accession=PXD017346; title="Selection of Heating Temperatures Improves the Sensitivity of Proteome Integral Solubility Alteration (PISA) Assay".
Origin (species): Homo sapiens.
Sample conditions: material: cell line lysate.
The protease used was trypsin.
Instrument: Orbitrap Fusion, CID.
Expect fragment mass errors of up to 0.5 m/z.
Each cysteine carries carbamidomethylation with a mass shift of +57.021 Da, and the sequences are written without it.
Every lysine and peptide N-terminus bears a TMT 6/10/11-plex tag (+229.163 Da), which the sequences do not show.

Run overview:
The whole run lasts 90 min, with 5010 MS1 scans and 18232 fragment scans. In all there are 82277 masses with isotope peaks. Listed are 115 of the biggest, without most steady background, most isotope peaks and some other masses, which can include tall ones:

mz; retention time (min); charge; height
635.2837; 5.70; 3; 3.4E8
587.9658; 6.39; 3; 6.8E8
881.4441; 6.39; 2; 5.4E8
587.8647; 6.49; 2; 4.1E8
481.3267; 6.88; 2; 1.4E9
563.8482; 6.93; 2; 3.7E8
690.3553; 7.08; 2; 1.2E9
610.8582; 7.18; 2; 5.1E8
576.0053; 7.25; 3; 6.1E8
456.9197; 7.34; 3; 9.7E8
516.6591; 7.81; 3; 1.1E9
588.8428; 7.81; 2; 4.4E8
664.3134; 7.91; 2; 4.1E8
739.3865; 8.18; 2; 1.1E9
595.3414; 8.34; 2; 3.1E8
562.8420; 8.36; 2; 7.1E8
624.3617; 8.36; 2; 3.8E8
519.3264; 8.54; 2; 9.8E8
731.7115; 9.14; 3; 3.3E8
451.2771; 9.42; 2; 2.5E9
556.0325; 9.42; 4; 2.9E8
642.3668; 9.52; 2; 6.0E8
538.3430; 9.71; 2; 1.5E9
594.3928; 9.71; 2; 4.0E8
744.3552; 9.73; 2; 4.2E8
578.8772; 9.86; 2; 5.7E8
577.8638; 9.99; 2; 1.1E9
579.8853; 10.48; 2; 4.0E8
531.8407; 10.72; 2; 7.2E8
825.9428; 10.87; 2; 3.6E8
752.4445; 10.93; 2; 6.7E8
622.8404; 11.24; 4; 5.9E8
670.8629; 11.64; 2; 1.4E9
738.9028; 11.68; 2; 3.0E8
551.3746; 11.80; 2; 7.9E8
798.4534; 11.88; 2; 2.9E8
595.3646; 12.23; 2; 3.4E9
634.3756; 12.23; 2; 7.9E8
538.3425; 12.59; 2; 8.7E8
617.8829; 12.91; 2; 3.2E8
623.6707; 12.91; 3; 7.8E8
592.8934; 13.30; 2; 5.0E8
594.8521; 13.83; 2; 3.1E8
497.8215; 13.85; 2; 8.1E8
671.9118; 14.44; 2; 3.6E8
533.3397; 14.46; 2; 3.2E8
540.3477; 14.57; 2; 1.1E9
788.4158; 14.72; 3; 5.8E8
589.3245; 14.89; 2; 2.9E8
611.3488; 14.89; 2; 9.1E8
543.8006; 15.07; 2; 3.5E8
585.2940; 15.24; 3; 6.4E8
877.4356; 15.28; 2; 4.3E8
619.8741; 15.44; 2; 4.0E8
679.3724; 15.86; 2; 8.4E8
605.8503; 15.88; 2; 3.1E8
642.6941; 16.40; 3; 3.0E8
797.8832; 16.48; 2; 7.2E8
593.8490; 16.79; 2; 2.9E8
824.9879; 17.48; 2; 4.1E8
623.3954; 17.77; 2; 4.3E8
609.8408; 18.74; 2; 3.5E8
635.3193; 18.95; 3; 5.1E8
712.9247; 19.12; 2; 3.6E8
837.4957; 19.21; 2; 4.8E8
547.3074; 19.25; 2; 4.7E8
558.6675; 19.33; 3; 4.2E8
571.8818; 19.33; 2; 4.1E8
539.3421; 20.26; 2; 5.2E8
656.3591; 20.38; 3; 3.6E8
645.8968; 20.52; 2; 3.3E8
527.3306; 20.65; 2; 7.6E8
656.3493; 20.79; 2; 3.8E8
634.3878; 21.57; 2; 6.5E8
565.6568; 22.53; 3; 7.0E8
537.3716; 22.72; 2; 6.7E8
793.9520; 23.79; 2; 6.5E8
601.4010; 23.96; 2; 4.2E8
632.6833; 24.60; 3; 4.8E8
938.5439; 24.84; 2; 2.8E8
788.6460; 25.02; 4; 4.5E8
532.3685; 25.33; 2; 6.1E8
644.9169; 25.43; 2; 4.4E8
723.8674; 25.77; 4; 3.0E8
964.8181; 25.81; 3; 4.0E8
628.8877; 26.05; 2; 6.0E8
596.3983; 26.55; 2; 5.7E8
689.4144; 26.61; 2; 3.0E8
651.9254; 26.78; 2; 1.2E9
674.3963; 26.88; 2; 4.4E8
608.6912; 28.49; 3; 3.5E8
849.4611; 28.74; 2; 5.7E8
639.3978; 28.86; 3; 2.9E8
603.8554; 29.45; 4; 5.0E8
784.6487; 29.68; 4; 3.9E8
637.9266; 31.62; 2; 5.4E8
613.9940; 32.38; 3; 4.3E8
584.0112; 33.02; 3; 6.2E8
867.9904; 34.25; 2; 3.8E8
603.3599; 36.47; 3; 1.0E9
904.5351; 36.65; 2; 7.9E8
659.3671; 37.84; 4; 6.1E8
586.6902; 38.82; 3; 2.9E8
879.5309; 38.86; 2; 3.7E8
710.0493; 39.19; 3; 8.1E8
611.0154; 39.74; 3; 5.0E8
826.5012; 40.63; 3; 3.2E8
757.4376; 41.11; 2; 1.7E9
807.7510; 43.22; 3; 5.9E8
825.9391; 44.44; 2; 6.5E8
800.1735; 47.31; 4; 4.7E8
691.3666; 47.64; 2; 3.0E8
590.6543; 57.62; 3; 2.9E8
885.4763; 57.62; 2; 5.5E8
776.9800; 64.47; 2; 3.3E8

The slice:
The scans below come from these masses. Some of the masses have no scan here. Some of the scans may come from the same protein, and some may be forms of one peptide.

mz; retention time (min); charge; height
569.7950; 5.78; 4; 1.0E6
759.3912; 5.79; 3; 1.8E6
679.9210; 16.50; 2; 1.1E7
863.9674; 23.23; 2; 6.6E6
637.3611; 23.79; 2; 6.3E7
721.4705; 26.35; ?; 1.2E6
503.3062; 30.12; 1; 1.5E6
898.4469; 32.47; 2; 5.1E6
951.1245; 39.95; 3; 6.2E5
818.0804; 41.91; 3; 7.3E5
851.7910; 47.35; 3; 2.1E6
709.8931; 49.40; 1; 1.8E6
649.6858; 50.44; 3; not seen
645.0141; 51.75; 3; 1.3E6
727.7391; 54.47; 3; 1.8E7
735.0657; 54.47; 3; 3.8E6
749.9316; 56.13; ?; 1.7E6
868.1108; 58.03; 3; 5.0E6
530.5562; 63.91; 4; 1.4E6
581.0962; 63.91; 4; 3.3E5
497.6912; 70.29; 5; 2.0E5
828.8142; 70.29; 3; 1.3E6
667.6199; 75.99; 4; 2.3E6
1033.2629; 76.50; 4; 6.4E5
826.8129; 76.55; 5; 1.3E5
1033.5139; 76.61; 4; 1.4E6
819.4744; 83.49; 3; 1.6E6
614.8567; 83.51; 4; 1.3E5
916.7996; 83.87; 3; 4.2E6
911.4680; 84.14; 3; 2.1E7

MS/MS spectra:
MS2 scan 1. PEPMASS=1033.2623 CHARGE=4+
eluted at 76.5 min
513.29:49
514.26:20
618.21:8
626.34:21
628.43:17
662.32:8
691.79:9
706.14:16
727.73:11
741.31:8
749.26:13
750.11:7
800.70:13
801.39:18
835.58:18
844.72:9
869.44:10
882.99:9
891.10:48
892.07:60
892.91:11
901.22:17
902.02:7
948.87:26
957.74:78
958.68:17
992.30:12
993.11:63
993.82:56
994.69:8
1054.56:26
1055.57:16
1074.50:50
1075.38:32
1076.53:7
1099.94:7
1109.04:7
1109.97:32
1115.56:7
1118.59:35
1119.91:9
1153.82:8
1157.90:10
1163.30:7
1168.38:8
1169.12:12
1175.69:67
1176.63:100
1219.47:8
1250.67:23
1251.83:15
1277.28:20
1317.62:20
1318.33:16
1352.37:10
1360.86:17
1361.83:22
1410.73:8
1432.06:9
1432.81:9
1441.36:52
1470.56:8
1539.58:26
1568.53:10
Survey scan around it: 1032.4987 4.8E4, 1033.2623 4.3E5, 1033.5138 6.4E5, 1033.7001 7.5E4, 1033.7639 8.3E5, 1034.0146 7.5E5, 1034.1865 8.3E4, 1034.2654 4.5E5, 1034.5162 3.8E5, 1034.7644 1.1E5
Peak labels: 513.29 = y4, 514.26 = y4 iso1, 628.43 = y5, 691.79 = b10²⁺, 706.14 = y12²⁺, 727.73 = b11²⁺, 741.31 = y6, 749.26 = b5-NH3 or y13²⁺, 844.72 = b13²⁺, 869.44 = y7, 891.10 = y15²⁺, 901.22 = b14²⁺, 957.74 = b15²⁺, 992.30 = y17²⁺, 993.11 = b16²⁺, 1054.56 = y9, 1055.57 = y9 iso1, 1074.50 = b17²⁺, 1099.94 = y19-H2O²⁺, 1153.82 = y10, 1175.69 = b19²⁺, 1250.67 = y11, 1251.83 = y11 iso1, 1317.62 = b21²⁺, 1360.86 = b22²⁺, 1410.73 = y12
Peptide: NLAHTEMLQDAFSLLAYSDPWSCPVGQQLDPIQR [almost certain, 99%]

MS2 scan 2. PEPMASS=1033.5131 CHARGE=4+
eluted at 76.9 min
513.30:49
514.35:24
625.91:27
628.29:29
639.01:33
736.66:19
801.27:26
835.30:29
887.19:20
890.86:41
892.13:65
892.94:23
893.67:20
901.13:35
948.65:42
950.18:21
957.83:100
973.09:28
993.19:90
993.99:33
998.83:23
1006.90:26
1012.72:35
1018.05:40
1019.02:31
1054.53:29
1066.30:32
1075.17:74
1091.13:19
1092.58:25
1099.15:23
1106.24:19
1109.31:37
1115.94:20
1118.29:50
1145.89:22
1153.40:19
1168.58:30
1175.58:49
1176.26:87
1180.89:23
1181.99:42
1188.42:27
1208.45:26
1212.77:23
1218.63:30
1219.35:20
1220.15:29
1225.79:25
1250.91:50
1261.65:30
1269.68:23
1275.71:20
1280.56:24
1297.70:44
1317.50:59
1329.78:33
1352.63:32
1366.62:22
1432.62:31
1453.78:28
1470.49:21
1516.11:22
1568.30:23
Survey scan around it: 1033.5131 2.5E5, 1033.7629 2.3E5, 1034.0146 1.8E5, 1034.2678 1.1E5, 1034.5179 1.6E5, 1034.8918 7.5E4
Peak labels: 513.30 = y4, 628.29 = y5, 801.27 = b12²⁺, 901.13 = b14²⁺, 957.83 = b15²⁺, 993.19 = b16²⁺, 1054.53 = y9, 1109.31 = y19²⁺, 1118.29 = b18²⁺, 1153.40 = y10, 1175.58 = b19²⁺, 1250.91 = y11, 1317.50 = b21²⁺, 1432.62 = y25²⁺, 1453.78 = b11
Peptide: NLAHTEMLQDAFSLLAYSDPWSCPVGQQLDPIQR as its M+1 isotope [about even, 55%]; else N(+0.98)LAHTEMLQDAFSLLAYSDPWSCPVGQQLDPIQR [less likely, 30%]
Either deamidation, or the instrument picked a heavier isotope.

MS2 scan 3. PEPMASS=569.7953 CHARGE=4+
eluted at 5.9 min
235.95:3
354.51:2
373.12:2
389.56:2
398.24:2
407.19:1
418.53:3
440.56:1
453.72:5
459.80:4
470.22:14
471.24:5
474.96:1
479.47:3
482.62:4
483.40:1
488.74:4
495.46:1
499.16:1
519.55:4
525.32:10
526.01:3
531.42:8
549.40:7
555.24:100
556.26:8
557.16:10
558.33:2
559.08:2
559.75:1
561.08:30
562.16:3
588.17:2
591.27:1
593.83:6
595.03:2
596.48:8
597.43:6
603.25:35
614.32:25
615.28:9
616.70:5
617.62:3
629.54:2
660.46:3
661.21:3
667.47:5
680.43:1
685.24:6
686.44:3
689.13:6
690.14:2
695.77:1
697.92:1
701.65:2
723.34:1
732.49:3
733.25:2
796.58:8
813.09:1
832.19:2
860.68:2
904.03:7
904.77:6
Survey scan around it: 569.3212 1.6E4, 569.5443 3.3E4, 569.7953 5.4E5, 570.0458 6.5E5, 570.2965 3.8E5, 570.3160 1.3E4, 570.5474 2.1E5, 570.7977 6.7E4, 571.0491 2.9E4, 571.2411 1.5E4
Peak labels: 373.12 = y3, 470.22 = y4, 557.16 = y5, 558.33 = y5 iso1, 614.32 = y6, 615.28 = y6 iso1, 660.46 = b12²⁺, 685.24 = y7, 732.49 = b14²⁺, 904.03 = b18²⁺
Peptide: GLVHAAGPGQDSGSQAGSPPTR [almost certain, 99%]

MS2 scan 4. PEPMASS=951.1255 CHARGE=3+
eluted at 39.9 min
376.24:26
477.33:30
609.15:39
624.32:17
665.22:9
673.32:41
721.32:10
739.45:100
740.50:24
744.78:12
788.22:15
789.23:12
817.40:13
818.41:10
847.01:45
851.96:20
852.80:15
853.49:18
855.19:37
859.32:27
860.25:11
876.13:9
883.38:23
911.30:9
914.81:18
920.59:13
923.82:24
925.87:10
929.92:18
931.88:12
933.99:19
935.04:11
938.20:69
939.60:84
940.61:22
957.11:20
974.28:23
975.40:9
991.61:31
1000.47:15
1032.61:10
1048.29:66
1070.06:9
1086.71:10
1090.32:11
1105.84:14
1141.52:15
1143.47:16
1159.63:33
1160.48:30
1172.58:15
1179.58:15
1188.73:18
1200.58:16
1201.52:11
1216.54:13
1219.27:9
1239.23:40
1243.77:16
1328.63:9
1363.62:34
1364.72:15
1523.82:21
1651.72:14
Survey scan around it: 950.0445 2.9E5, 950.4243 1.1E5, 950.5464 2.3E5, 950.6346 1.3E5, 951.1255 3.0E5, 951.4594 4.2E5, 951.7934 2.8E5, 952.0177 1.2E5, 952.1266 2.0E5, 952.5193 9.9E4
Peak labels: 376.24 = y1, 477.33 = y2, 624.32 = y3, 673.32 = b4, 721.32 = y4-H2O, 739.45 = y4, 740.50 = y4 iso1, 744.78 = y11²⁺, 788.22 = b5, 817.40 = b13-H2O²⁺, 847.01 = y13²⁺, 855.19 = b14²⁺, 859.32 = b6, 860.25 = b6 iso1, 883.38 = b15²⁺, 911.30 = y14²⁺, 939.60 = y6 or y15²⁺, 957.11 = b16²⁺, 974.28 = b7, 975.40 = b7 iso1, 991.61 = b17-H2O²⁺, 1000.47 = b17²⁺, 1032.61 = y17²⁺, 1048.29 = b18-H2O²⁺, 1086.71 = y7, 1090.32 = y18²⁺, 1141.52 = b9-H2O, 1143.47 = y8, 1159.63 = b9, 1160.48 = b9 iso1, 1200.58 = y9, 1201.52 = y9 iso1, 1216.54 = b10, 1328.63 = y10, 1363.62 = b11, 1364.72 = b11 iso1, 1523.82 = b12, 1651.72 = b13
Peptide: SQDIDADGQGFCQGGFSIDFTK [almost certain, 99%]

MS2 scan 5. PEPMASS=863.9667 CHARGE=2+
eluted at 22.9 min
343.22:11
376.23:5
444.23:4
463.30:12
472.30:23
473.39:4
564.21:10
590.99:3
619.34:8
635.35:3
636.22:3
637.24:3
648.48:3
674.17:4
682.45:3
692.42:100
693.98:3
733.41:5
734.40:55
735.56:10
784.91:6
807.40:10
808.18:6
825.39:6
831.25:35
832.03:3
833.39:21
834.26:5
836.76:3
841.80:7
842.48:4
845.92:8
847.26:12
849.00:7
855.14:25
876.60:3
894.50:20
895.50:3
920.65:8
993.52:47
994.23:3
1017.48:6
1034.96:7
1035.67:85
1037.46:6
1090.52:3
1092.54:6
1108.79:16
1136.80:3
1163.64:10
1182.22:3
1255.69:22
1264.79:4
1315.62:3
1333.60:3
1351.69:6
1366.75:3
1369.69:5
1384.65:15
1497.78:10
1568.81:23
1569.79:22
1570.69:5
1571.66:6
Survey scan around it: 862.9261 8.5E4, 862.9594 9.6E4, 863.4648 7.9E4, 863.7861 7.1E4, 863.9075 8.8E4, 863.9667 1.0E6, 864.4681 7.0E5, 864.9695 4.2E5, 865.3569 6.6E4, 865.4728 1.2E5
Peak labels: 343.22 = b1, 376.23 = y1, 444.23 = a2, 463.30 = y2, 472.30 = b2, 473.39 = b2 iso1, 564.21 = y3, 619.34 = b3, 635.35 = y4, 692.42 = y5, 734.40 = b4, 735.56 = b4 iso1, 807.40 = y6, 833.39 = b5, 834.26 = b5 iso1, 855.14 = precursor-H2O²⁺, 876.60 = y7-H2O, 894.50 = y7, 895.50 = y7 iso1, 920.65 = b6, 993.52 = y8, 1017.48 = b7-H2O, 1035.67 = b7, 1090.52 = y9-H2O, 1092.54 = b8, 1163.64 = b9, 1255.69 = y10, 1333.60 = b11-H2O, 1351.69 = b11, 1366.75 = y11-H2O, 1384.65 = y11
Peptide: LEFDVSDGATSK [almost certain, 99%]

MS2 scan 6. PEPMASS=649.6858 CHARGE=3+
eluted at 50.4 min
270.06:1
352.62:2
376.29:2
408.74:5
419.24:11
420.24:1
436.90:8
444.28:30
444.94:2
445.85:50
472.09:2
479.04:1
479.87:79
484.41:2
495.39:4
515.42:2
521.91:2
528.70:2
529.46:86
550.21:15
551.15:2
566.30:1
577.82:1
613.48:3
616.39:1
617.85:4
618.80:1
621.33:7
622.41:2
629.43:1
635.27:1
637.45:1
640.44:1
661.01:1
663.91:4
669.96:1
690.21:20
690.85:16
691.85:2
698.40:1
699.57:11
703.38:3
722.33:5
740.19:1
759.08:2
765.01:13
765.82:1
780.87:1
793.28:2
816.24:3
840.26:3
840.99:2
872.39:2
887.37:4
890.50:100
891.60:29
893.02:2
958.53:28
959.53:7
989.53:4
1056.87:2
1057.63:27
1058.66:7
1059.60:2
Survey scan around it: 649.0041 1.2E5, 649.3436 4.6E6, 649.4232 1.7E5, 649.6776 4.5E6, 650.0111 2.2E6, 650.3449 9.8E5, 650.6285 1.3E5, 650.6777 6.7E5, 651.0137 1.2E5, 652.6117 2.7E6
Peak labels: 408.74 = b5²⁺, 419.24 = y3, 420.24 = y3 iso1, 436.90 = y8-H2O²⁺, 444.28 = b6²⁺, 445.85 = y8²⁺, 479.87 = b7²⁺, 495.39 = y9²⁺, 529.46 = b8²⁺, 550.21 = y4, 551.15 = y4 iso1, 613.48 = b10²⁺, 621.33 = y5, 622.41 = y5 iso1, 663.91 = b11²⁺, 690.85 = b12-H2O²⁺ or b12-NH3²⁺, 699.57 = b12²⁺, 703.38 = b4, 722.33 = y6, 765.01 = b13²⁺, 890.50 = y8, 891.60 = y8 iso1, 958.53 = b7, 959.53 = b7 iso1, 989.53 = y9, 1057.63 = b8, 1058.66 = b8 iso1
Peptide: MLNDIAAVPATAMPFR [almost certain, 99%]

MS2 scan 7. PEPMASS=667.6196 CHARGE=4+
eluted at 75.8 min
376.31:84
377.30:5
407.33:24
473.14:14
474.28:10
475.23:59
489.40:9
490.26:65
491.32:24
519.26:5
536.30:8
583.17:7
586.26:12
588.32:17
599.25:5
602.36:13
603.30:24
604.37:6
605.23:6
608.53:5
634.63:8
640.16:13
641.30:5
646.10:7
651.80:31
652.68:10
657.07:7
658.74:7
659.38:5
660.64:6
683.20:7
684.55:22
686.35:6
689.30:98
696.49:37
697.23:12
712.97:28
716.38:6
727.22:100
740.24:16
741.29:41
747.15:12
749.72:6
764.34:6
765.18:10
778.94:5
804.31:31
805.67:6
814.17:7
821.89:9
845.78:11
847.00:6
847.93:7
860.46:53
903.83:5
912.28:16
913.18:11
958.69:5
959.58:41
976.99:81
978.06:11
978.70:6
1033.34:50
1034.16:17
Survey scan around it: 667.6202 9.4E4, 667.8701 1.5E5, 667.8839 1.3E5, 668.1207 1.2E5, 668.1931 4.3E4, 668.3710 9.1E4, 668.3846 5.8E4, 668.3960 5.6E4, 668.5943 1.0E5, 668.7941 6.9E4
Peak labels: 376.31 = y1, 377.30 = y1 iso1, 473.14 = b2-H2O or y2-NH3, 490.26 = y2, 519.26 = b6²⁺, 586.26 = y3-NH3 or y9-H2O²⁺, 603.30 = y3, 604.37 = y3 iso1, 640.16 = b8²⁺, 696.49 = b9²⁺, 716.38 = y4, 727.22 = b4, 740.24 = b10²⁺, 804.31 = b12²⁺, 912.28 = b14²⁺, 976.99 = b15²⁺, 1033.34 = b16²⁺
Peptide: NFHVFYQLLSGASEELLNK [almost certain, 99%]

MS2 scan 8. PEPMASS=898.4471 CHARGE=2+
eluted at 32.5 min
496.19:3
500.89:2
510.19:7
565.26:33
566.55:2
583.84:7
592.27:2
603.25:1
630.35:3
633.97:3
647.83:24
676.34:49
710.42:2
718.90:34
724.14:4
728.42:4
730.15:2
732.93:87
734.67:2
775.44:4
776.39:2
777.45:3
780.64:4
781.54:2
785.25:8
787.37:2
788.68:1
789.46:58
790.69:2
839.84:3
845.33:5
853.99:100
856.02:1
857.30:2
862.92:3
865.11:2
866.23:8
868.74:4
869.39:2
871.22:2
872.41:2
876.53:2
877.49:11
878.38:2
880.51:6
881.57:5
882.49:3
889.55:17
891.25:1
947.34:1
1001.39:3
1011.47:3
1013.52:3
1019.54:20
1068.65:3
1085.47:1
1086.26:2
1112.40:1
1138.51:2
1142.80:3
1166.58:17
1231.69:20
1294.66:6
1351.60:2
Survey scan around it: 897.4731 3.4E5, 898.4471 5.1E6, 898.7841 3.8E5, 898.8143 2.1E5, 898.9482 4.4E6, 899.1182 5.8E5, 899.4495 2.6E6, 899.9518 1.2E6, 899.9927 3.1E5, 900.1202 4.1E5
Peak labels: 565.26 = b3, 630.35 = y6, 647.83 = b9²⁺, 676.34 = b10²⁺, 710.42 = b4-H2O, 728.42 = b4, 732.93 = b11²⁺, 777.45 = y7, 785.25 = b5, 789.46 = b12²⁺, 853.99 = b13²⁺, 882.49 = b6, 889.55 = precursor-H2O²⁺, 1011.47 = y9, 1019.54 = b7, 1068.65 = y10, 1166.58 = b8, 1231.69 = y11, 1294.66 = b9, 1351.60 = b10
Peptide: GYDYGPHFQGILEA [almost certain, 99%]

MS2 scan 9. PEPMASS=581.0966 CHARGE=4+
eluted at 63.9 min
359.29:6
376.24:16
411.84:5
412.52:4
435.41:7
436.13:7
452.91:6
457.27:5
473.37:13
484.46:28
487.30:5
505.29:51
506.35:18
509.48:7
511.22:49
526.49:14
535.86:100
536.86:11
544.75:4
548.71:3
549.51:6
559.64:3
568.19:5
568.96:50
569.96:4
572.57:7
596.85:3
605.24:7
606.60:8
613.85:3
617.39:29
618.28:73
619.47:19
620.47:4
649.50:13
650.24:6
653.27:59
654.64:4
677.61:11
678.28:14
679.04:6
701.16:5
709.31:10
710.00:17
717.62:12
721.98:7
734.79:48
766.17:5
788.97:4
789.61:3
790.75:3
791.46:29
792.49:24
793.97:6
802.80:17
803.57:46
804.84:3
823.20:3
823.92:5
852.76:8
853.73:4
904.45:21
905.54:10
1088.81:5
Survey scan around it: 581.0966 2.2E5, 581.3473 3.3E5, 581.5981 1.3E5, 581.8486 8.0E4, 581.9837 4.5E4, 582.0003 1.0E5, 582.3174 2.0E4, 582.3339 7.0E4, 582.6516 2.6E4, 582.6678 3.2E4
Peak labels: 376.24 = y1, 473.37 = y10³⁺, 484.46 = y6²⁺, 487.30 = y2-H2O, 505.29 = y2, 511.22 = y11³⁺, 535.86 = b12³⁺ or b8-H2O²⁺, 568.96 = b13³⁺, 605.24 = b3, 617.39 = y8²⁺, 618.28 = y3, 619.47 = y3 iso1, 649.50 = b15³⁺, 653.27 = y9²⁺, 678.28 = b10²⁺, 709.31 = y10²⁺, 717.62 = y4, 734.79 = b11²⁺, 766.17 = y11²⁺, 791.46 = b5, 802.80 = b12²⁺, 852.76 = b13²⁺, 904.45 = b6, 905.54 = b6 iso1, 1088.81 = b8
Peptide: IYVADILAHEIHVLEK [almost certain, 99%]

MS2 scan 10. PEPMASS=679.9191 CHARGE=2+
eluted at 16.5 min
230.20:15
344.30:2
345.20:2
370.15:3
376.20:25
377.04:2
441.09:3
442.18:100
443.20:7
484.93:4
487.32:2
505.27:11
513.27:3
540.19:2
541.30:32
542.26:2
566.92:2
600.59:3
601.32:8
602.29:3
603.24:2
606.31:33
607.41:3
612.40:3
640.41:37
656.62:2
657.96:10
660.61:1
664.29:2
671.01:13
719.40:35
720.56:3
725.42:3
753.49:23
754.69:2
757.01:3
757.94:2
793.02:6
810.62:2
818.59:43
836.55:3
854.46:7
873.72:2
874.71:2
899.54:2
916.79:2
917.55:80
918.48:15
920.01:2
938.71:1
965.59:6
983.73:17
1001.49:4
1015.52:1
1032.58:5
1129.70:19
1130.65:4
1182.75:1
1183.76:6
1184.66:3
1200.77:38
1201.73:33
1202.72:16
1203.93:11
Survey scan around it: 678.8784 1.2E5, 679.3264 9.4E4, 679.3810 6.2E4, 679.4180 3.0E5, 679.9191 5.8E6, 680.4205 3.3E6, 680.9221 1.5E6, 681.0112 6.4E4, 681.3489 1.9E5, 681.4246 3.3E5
Peak labels: 376.20 = y1, 377.04 = y1 iso1, 442.18 = b2, 443.20 = b2 iso1, 487.32 = y2-H2O, 505.27 = y2, 513.27 = a3, 541.30 = b3, 542.26 = b3 iso1, 606.31 = y3, 607.41 = y3 iso1, 612.40 = a4, 640.41 = b4, 671.01 = precursor-H2O²⁺, 719.40 = y4, 720.56 = y4 iso1, 725.42 = a5, 753.49 = b5, 818.59 = y5, 836.55 = b6-H2O, 854.46 = b6, 899.54 = y6-H2O, 917.55 = y6, 918.48 = y6 iso1, 965.59 = b7-H2O, 1032.58 = y7
Peptide: PDVVITEK [almost certain, 99%]

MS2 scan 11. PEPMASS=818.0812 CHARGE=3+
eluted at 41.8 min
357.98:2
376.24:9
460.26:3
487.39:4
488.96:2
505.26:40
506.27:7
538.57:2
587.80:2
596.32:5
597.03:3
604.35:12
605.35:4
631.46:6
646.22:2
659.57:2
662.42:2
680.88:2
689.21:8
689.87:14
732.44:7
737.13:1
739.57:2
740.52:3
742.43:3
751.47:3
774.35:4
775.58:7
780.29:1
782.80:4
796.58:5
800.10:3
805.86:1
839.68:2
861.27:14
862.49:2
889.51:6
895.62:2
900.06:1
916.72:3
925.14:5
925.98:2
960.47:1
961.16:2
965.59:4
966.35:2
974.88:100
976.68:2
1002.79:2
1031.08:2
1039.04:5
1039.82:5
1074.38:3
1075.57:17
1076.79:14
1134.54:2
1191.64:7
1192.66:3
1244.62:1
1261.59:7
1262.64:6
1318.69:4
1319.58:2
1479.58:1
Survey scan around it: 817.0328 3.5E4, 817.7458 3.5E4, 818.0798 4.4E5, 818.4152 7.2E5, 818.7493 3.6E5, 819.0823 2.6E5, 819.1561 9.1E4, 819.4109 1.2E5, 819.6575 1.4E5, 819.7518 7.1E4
Peak labels: 376.24 = y1, 460.26 = b2, 487.39 = y2-H2O, 505.26 = y2, 506.27 = y2 iso1, 596.32 = y8²⁺, 604.35 = y3, 605.35 = y3 iso1, 631.46 = b9²⁺, 689.21 = y9²⁺, 732.44 = y4, 796.58 = b12²⁺, 861.27 = b13²⁺, 889.51 = b6, 925.14 = b14²⁺, 965.59 = b15-H2O²⁺, 974.88 = b15²⁺, 1039.04 = b16²⁺, 1075.57 = b8, 1191.64 = y8, 1192.66 = y8 iso1, 1261.59 = b9, 1262.64 = b9 iso1, 1318.69 = b10, 1319.58 = b10 iso1
Peptide: MVSDINN(+0.98)AWGCLEQVEK [highly likely, 90%]; else MVSDIN(+0.98)NAWGCLEQVEK [less likely, 5%]
Positional isomers that this scan does not fully resolve.

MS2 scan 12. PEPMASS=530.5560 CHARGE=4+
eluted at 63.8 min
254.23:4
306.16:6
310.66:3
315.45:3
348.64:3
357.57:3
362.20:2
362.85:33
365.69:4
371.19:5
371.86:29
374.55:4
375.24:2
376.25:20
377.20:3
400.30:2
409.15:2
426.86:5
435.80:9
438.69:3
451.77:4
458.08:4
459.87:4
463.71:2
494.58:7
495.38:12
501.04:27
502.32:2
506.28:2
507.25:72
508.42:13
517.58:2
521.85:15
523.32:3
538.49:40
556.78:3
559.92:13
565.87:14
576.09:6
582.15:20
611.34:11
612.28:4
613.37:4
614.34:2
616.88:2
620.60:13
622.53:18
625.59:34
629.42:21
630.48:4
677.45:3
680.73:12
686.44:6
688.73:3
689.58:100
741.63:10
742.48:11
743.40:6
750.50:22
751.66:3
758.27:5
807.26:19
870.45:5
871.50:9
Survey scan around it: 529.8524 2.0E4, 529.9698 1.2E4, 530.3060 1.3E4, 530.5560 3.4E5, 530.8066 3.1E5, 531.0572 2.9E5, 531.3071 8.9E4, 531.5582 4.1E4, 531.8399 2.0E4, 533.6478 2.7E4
Peak labels: 371.86 = b5²⁺, 376.25 = y1, 377.20 = y1 iso1, 400.30 = b2, 435.80 = b6²⁺, 495.38 = y6²⁺, 507.25 = y2, 508.42 = y2 iso1, 559.92 = y7²⁺, 565.87 = b8²⁺, 611.34 = b4-H2O, 612.28 = b4-H2O iso1, 622.53 = b9²⁺, 625.59 = y8²⁺, 629.42 = b4, 630.48 = b4 iso1, 686.44 = b10²⁺, 689.58 = y9²⁺, 741.63 = b11-H2O²⁺, 742.48 = b5, 743.40 = b5 iso1, 750.50 = b11²⁺, 807.26 = b12²⁺, 870.45 = b6
Peptide: AVQTLQMELQQIMK [almost certain, 99%]

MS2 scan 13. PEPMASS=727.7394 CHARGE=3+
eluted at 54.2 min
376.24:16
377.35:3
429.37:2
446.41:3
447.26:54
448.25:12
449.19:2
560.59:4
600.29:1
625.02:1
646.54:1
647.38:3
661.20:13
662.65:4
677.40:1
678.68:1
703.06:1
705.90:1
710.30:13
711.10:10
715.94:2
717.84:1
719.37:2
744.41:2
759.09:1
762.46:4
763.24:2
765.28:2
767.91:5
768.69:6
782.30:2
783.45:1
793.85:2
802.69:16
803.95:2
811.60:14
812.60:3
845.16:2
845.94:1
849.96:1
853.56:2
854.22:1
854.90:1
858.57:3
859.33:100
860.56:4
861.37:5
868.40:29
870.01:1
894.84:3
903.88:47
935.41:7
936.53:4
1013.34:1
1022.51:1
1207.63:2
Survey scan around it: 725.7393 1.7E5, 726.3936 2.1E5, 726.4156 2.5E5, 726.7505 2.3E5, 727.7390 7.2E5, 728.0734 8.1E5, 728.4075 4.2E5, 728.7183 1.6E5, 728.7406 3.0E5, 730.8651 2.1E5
Peak labels: 376.24 = y1, 377.35 = y1 iso1, 447.26 = y2, 448.25 = y2 iso1, 647.38 = y4, 661.20 = b10²⁺, 710.30 = b11²⁺, 762.46 = y5, 767.91 = b12²⁺, 782.30 = y13²⁺, 802.69 = b13-H2O²⁺, 811.60 = b13²⁺, 859.33 = b14-H2O²⁺, 861.37 = y6, 868.40 = b14²⁺, 903.88 = b15²⁺, 935.41 = b6, 936.53 = b6 iso1, 1207.63 = b9
Peptide: LCDFGISGQLVDSIAK [almost certain, 99%]

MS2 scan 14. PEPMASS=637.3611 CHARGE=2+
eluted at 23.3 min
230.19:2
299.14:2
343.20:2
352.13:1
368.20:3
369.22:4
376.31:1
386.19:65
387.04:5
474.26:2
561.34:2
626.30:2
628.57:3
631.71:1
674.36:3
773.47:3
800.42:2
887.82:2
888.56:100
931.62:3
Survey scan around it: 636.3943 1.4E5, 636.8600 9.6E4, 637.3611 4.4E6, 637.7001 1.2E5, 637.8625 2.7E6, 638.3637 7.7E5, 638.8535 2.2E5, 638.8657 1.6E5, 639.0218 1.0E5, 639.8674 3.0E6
Peak labels: 343.20 = b1, 368.20 = y3-H2O, 369.22 = y3-NH3, 386.19 = y3, 387.04 = y3 iso1, 474.26 = b2, 561.34 = b3, 628.57 = precursor-H2O²⁺, 674.36 = b4, 773.47 = b5, 888.56 = b6, 931.62 = y8
Peptide: IMSIVDPNR [almost certain, 99%]

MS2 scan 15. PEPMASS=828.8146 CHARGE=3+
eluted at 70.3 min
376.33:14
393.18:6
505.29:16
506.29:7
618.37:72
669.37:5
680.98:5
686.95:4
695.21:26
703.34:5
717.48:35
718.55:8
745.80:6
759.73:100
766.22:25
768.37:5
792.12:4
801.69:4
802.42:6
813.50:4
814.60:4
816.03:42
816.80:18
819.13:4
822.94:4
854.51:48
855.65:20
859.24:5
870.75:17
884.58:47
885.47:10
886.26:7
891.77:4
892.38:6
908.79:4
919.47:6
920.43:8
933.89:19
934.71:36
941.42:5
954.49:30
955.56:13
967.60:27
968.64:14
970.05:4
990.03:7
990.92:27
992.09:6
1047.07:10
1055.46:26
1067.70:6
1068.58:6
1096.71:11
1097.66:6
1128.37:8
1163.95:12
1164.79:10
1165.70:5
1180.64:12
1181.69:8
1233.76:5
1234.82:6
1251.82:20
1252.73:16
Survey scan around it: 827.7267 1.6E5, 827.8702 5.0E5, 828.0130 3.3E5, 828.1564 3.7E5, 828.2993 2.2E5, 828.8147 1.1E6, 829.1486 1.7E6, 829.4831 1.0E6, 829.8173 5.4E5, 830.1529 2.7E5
Compared with scan 9, the neutral mass is about 163.06 Da heavier. The peaks in common include scan 9's y1, y2, y3, y4 and y11²⁺. Shifted by that mass, divided by the ion's charge: that scan's b3 to 768.37 (b4 here), b5 to 954.49 (b6 here), b6 to 1067.70 (b7 here), b8 to 1251.82 (b9 here), b10²⁺ to 759.73 (b11²⁺ here).
Peak labels: 376.33 = y1, 393.18 = b1, 505.29 = y2, 618.37 = y3, 669.37 = b3, 695.21 = b10²⁺, 717.48 = y4, 718.55 = y4 iso1, 759.73 = b11²⁺, 766.22 = y11²⁺, 768.37 = b4, 816.03 = b12²⁺, 854.51 = y5, 855.65 = y5 iso1, 884.58 = b13²⁺, 933.89 = b14²⁺, 954.49 = b6, 955.56 = b6 iso1, 967.60 = y6, 968.64 = y6 iso1, 990.03 = y15²⁺, 990.92 = b15²⁺, 1047.07 = y16²⁺, 1055.46 = b16²⁺, 1067.70 = b7, 1096.71 = y7, 1097.66 = y7 iso1, 1180.64 = b8, 1181.69 = b8 iso1, 1251.82 = b9, 1252.73 = b9 iso1
Peptide: YIYVADILAHEIHVLEK [almost certain, 99%]

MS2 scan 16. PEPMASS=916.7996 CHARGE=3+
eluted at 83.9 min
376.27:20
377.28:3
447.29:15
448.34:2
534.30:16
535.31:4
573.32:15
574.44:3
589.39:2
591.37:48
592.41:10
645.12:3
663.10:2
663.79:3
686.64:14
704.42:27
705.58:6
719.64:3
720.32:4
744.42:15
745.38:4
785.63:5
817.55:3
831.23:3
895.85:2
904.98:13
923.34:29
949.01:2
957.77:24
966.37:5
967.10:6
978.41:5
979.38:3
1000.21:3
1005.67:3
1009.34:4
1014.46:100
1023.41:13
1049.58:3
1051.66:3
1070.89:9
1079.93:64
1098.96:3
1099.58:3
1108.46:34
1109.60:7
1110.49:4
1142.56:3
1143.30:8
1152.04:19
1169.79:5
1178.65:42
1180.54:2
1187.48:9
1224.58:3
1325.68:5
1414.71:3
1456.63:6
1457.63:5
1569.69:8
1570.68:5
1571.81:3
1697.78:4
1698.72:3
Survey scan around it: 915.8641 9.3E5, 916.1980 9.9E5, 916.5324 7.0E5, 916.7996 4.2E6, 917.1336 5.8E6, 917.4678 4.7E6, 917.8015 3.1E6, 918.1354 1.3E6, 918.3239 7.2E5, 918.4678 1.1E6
Peak labels: 376.27 = y1, 377.28 = y1 iso1, 447.29 = y2, 448.34 = y2 iso1, 534.30 = y3, 535.31 = y3 iso1, 573.32 = y4-H2O, 574.44 = y4-H2O iso1, 591.37 = y4, 592.41 = y4 iso1, 704.42 = y5, 705.58 = y5 iso1, 744.42 = b4, 745.38 = b4 iso1, 817.55 = y6, 923.34 = b13²⁺, 957.77 = b14-H2O²⁺ or b14-NH3²⁺, 966.37 = b14²⁺, 978.41 = b6, 979.38 = b6 iso1, 1014.46 = b15-H2O²⁺, 1023.41 = b15²⁺, 1051.66 = y8, 1070.89 = b16-H2O²⁺ or b16-NH3²⁺, 1079.93 = b16²⁺, 1108.46 = b17²⁺, 1142.56 = b18-H2O²⁺, 1152.04 = b18²⁺, 1187.48 = b19²⁺, 1224.58 = b8, 1325.68 = b9, 1456.63 = b10, 1457.63 = b10 iso1, 1569.69 = b11, 1570.68 = b11 iso1, 1697.78 = b12, 1698.72 = b12 iso1
Peptide: DNWVSFMDTMLQM(+15.99)SILGSAK [almost certain, 99%]

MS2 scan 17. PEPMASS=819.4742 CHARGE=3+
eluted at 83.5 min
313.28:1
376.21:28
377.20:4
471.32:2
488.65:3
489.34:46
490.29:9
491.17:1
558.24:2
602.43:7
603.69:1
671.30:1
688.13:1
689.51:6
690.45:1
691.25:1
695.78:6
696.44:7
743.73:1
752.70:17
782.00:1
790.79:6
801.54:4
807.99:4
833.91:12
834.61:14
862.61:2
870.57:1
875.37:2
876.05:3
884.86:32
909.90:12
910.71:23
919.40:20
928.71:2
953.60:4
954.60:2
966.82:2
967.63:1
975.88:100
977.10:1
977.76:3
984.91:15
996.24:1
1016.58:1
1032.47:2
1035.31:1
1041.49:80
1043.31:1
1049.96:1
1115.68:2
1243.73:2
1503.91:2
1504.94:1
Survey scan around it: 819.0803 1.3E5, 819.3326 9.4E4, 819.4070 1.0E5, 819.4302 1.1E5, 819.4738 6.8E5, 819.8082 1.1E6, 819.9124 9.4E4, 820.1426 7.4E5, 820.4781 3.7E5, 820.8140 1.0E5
Peak labels: 376.21 = y1, 377.20 = y1 iso1, 471.32 = y2-H2O, 489.34 = y2, 490.29 = y2 iso1, 602.43 = y3, 689.51 = y4, 690.45 = y4 iso1, 695.78 = b10²⁺, 752.70 = b11²⁺, 801.54 = b5, 833.91 = b12²⁺, 884.86 = b13²⁺ or y13²⁺, 919.40 = b14-H2O²⁺ or b14-NH3²⁺, 953.60 = y6, 954.60 = y6 iso1, 975.88 = b15-H2O²⁺, 984.91 = b15²⁺, 1016.58 = b7, 1041.49 = b16²⁺, 1243.73 = b9, 1503.91 = b11, 1504.94 = b11 iso1
Peptide: SEELLSQVQFLYTSLLK [almost certain, 99%]

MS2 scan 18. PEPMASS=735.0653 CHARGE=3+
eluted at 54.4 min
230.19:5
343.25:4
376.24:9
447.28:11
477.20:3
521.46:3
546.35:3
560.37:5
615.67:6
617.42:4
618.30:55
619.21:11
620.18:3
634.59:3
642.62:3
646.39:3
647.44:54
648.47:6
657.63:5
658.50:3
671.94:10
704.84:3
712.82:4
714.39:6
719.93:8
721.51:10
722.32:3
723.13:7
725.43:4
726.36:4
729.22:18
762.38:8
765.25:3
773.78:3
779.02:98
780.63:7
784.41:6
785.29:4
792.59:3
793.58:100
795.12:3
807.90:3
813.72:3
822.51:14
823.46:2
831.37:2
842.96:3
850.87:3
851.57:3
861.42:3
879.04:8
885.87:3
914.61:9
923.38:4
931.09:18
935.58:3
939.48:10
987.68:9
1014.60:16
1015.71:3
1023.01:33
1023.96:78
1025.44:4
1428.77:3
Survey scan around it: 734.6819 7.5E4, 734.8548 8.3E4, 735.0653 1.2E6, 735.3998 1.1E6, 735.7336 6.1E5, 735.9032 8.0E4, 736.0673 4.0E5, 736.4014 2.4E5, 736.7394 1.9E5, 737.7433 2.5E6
Peak labels: no assignments
Peptide: no peptide assigned

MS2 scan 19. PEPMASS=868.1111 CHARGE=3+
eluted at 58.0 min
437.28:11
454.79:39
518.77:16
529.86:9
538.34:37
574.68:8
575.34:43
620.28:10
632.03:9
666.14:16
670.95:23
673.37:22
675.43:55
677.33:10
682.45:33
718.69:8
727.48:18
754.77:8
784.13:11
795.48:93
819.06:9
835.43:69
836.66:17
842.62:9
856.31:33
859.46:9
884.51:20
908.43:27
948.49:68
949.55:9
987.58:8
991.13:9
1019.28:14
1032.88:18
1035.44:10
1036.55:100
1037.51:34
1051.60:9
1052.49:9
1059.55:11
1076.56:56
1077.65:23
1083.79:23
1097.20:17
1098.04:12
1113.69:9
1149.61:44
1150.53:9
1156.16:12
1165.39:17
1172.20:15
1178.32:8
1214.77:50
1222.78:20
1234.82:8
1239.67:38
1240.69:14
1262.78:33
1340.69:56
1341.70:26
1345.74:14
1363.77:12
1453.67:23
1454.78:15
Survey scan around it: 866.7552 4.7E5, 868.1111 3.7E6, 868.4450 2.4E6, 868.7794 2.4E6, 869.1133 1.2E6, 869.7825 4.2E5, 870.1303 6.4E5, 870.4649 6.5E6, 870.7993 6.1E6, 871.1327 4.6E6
Peak labels: 437.28 = y3, 454.79 = b6²⁺, 538.34 = y4, 575.34 = b8²⁺, 620.28 = y9²⁺, 632.03 = b9²⁺, 670.95 = y10²⁺, 673.37 = b10-H2O²⁺, 675.43 = y5, 682.45 = b10²⁺, 727.48 = y11²⁺, 754.77 = b11-H2O²⁺, 784.13 = y12²⁺, 795.48 = b5, 819.06 = b12-H2O²⁺, 835.43 = y6, 884.51 = b13²⁺, 908.43 = b6, 948.49 = y7, 949.55 = y7 iso1, 1036.55 = b7, 1037.51 = b7 iso1, 1059.55 = y8-NH3, 1076.56 = y8, 1077.65 = y8 iso1, 1083.79 = b16²⁺, 1113.69 = y18²⁺, 1149.61 = b8, 1150.53 = b8 iso1, 1156.16 = b17-H2O²⁺, 1165.39 = b17²⁺, 1214.77 = b18²⁺, 1239.67 = y9, 1240.69 = y9 iso1, 1262.78 = b9, 1340.69 = y10, 1341.70 = y10 iso1, 1345.74 = b10-H2O, 1363.77 = b10, 1453.67 = y11, 1454.78 = y11 iso1
Peptide: FSSDELQILTYQLCHTYVR [almost certain, 99%]

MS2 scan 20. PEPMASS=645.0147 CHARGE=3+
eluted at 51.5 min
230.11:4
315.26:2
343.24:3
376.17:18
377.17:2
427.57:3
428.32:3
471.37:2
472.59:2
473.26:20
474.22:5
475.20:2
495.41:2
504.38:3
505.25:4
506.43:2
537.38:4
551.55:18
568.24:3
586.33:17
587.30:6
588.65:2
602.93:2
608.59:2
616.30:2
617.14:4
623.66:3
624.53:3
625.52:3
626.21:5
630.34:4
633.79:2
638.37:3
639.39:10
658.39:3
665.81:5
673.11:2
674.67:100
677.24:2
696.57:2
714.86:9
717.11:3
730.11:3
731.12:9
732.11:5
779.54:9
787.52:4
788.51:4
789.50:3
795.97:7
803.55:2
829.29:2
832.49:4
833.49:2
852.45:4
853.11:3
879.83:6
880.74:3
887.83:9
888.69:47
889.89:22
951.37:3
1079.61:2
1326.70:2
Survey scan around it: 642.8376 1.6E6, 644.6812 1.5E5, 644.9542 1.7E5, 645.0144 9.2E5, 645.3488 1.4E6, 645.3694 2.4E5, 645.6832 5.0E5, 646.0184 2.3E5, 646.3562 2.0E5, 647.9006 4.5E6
Peak labels: 343.24 = b1, 376.17 = y1, 377.17 = y1 iso1, 471.37 = b2, 473.26 = y2, 474.22 = y2 iso1, 551.55 = b7²⁺, 568.24 = y3-H2O, 586.33 = y3, 587.30 = y3 iso1, 638.37 = b4-H2O, 674.67 = b9²⁺, 731.12 = b10²⁺, 779.54 = b11²⁺, 795.97 = y11²⁺, 832.49 = y5, 833.49 = y5 iso1
Peptide: LQANFFEMDIPK and a sodium ion in place of a proton (+21.982 Da), position not fixed by the fragments [highly likely, 90%]

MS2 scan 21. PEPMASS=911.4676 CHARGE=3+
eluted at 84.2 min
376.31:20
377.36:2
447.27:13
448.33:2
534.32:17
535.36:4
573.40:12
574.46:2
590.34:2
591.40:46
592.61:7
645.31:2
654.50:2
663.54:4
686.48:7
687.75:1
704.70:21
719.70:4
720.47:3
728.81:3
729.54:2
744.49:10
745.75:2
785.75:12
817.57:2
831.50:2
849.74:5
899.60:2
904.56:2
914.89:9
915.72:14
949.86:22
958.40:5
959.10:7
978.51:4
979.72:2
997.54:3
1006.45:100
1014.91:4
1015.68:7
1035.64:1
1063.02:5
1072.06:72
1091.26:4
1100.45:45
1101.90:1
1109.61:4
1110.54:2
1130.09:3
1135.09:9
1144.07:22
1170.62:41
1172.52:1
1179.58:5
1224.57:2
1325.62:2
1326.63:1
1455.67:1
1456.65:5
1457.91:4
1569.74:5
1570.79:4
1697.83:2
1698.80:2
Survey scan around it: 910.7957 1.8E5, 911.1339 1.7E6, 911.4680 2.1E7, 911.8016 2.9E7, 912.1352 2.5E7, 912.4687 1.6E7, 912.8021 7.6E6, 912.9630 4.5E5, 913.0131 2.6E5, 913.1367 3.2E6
Compared with scan 16, this peptide measures about 16.00 Da lighter. The peaks in common include scan 16's b10, b11, b12, y1, y2, y3, y4 and y6. Moved by the same mass, divided by the ion's charge: that scan's b13²⁺ to 914.89, b14²⁺ to 958.40, b15²⁺ to 1014.91, b17²⁺ to 1100.45, y8 to 1035.64.
Peak labels: 376.31 = y1, 377.36 = y1 iso1, 447.27 = y2, 448.33 = y2 iso1, 534.32 = y3, 535.36 = y3 iso1, 573.40 = y4-H2O, 574.46 = y4-H2O iso1, 591.40 = y4, 645.31 = b3, 686.48 = y5-H2O, 704.70 = y11²⁺, 728.81 = b10²⁺, 744.49 = b4, 785.75 = b11²⁺, 817.57 = y6, 831.50 = b5, 904.56 = y7, 914.89 = b13²⁺, 949.86 = b14-H2O²⁺ or b14-NH3²⁺, 958.40 = b14²⁺, 978.51 = b6, 1006.45 = b15-H2O²⁺, 1014.91 = b15²⁺, 1035.64 = y8, 1091.26 = b17-H2O²⁺, 1100.45 = b17²⁺, 1109.61 = b7, 1110.54 = b7 iso1, 1224.57 = b8, 1325.62 = b9, 1326.63 = b9 iso1, 1456.65 = b10, 1569.74 = b11, 1570.79 = b11 iso1, 1697.83 = b12, 1698.80 = b12 iso1
Peptide: DNWVSFMDTMLQMSILGSAK [almost certain, 99%]

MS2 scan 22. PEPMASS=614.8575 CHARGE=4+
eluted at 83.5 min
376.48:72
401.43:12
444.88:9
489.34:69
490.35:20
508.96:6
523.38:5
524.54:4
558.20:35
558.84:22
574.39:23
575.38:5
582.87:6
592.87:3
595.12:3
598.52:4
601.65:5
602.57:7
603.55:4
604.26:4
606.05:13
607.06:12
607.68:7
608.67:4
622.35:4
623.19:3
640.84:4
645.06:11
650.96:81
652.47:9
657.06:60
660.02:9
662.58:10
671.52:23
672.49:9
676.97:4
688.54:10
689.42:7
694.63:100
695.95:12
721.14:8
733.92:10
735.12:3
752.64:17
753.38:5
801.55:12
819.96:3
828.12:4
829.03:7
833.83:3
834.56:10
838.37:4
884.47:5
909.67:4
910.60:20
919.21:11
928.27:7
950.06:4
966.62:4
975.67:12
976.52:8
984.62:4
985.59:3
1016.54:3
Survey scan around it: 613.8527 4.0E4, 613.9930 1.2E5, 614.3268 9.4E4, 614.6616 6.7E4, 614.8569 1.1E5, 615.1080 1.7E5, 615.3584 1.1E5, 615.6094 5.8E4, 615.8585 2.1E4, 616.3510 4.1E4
Same neutral mass as scan 17, in a different charge state and at about the same time. The peaks in common include that scan's b5, b7, b10²⁺, b11²⁺, y1, y2 and y3.
Peak labels: 376.48 = y1, 489.34 = y2, 490.35 = y2 iso1, 558.20 = b8²⁺, 602.57 = y3, 607.68 = y8²⁺, 662.58 = y9-H2O²⁺, 671.52 = y9²⁺ or y4-H2O, 688.54 = b4, 695.95 = b10²⁺, 721.14 = y10²⁺, 752.64 = b11²⁺, 801.55 = b5, 919.21 = b14-H2O²⁺, 975.67 = b15-H2O²⁺, 1016.54 = b7
Peptide: SEELLSQVQFLYTSLLK [almost certain, 99%]

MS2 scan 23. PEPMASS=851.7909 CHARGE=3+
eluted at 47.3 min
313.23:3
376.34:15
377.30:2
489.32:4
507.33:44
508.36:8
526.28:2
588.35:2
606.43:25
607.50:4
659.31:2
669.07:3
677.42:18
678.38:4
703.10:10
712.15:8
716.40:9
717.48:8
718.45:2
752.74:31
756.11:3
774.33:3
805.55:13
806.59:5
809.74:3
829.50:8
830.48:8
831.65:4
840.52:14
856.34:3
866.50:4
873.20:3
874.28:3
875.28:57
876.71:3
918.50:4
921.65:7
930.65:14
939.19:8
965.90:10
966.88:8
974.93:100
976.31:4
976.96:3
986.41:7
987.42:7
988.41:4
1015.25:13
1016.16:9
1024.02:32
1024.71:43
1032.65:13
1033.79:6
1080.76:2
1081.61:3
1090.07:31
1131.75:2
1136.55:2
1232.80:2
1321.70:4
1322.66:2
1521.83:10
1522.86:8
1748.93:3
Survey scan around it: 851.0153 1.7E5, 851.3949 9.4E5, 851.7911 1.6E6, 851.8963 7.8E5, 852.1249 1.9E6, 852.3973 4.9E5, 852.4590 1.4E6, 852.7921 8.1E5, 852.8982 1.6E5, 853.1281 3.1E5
Peak labels: 376.34 = y1, 377.30 = y1 iso1, 489.32 = y2-H2O, 507.33 = y2, 508.36 = y2 iso1, 606.43 = y3, 607.50 = y3 iso1, 677.42 = y4, 678.38 = y4 iso1, 703.10 = b11-H2O²⁺, 712.15 = b11²⁺, 752.74 = b12-H2O²⁺, 774.33 = b5, 805.55 = y5, 806.59 = y5 iso1, 875.28 = b14²⁺, 918.50 = y6, 921.65 = b6, 939.19 = b15²⁺, 965.90 = b16-H2O²⁺ or b16-NH3²⁺, 974.93 = b16²⁺, 1015.25 = b17-H2O²⁺, 1024.02 = b17²⁺, 1032.65 = y7, 1033.79 = y7 iso1, 1080.76 = b18-H2O²⁺, 1131.75 = y8, 1136.55 = b8, 1232.80 = y9, 1321.70 = b10, 1322.66 = b10 iso1, 1521.83 = b12, 1522.86 = b12 iso1, 1748.93 = b14
Peptide: LGDQMFTNGQTVNLQAVMK [almost certain, 99%]

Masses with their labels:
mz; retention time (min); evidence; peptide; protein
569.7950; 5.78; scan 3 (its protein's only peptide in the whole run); GLVHAAGPGQDSGSQAGSPPTR; CCDC51 (rests on one peptide)
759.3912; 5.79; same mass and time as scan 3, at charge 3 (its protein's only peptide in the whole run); GLVHAAGPGQDSGSQAGSPPTR; CCDC51 (rests on one peptide)
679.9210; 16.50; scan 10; PDVVITEK; CCT3
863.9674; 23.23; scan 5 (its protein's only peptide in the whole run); LEFDVSDGATSK; TACC3 (rests on one peptide)
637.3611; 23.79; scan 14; IMSIVDPNR; ACTN1
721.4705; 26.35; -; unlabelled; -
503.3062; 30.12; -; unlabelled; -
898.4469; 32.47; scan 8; GYDYGPHFQGILEA; FASN
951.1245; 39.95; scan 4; SQDIDADGQGFCQGGFSIDFTK; ITGAV
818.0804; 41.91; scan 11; MVSDINN(+0.98)AWGCLEQVEK (site uncertain); ACTN1
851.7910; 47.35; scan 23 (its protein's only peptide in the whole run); LGDQMFTNGQTVNLQAVMK; POLR1A (rests on one peptide)
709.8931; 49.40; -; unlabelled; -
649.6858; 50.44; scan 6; MLNDIAAVPATAMPFR; FASN
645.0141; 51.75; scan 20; LQANFFEMDIPK with a sodium ion in place of a proton (+21.982 Da) (unlocalised); AGO2
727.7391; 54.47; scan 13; LCDFGISGQLVDSIAK; MAP2K4
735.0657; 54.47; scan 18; unlabelled; -
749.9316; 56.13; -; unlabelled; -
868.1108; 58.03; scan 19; FSSDELQILTYQLCHTYVR; AGO2
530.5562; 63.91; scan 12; AVQTLQMELQQIMK; GFPT1
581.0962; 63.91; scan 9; IYVADILAHEIHVLEK; PON2
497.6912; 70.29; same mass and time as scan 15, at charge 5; YIYVADILAHEIHVLEK; PON2
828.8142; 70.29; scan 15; YIYVADILAHEIHVLEK; PON2
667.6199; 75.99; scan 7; NFHVFYQLLSGASEELLNK; MYO1B
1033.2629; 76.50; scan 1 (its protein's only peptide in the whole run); NLAHTEMLQDAFSLLAYSDPWSCPVGQQLDPIQR; RANBP10 (rests on one peptide)
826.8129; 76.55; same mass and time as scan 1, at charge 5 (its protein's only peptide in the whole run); NLAHTEMLQDAFSLLAYSDPWSCPVGQQLDPIQR; RANBP10 (rests on one peptide)
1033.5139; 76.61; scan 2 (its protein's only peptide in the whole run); NLAHTEMLQDAFSLLAYSDPWSCPVGQQLDPIQR as its M+1 isotope (uncertain); RANBP10 (rests on one peptide)
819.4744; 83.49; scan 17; SEELLSQVQFLYTSLLK; CEP55
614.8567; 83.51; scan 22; SEELLSQVQFLYTSLLK; CEP55
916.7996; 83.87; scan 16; DNWVSFMDTMLQM(+15.99)SILGSAK; FASN
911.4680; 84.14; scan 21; DNWVSFMDTMLQMSILGSAK; FASN

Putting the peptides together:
- Scans 6, 8, 16 and 21: 3 peptides of Fatty acid synthase (FASN, P49327). These scans cover residues 453-468, 998-1011 and 1024-1043 of its 2511 residues.
- Scans 9 and 15: 2 peptides of Serum paraoxonase/arylesterase 2 (PON2, Q15165). These scans cover residues 233-249 of its 354 residues.
- Scans 11 and 14: 2 peptides of Alpha-actinin-1 (ACTN1, P12814). These scans cover residues 360-376 and 795-803 of its 892 residues.
- Scans 19 and 20: 2 peptides of Protein argonaute-2 (AGO2, Q9UKV8). These scans cover residues 40-51 and 774-792 of its 859 residues.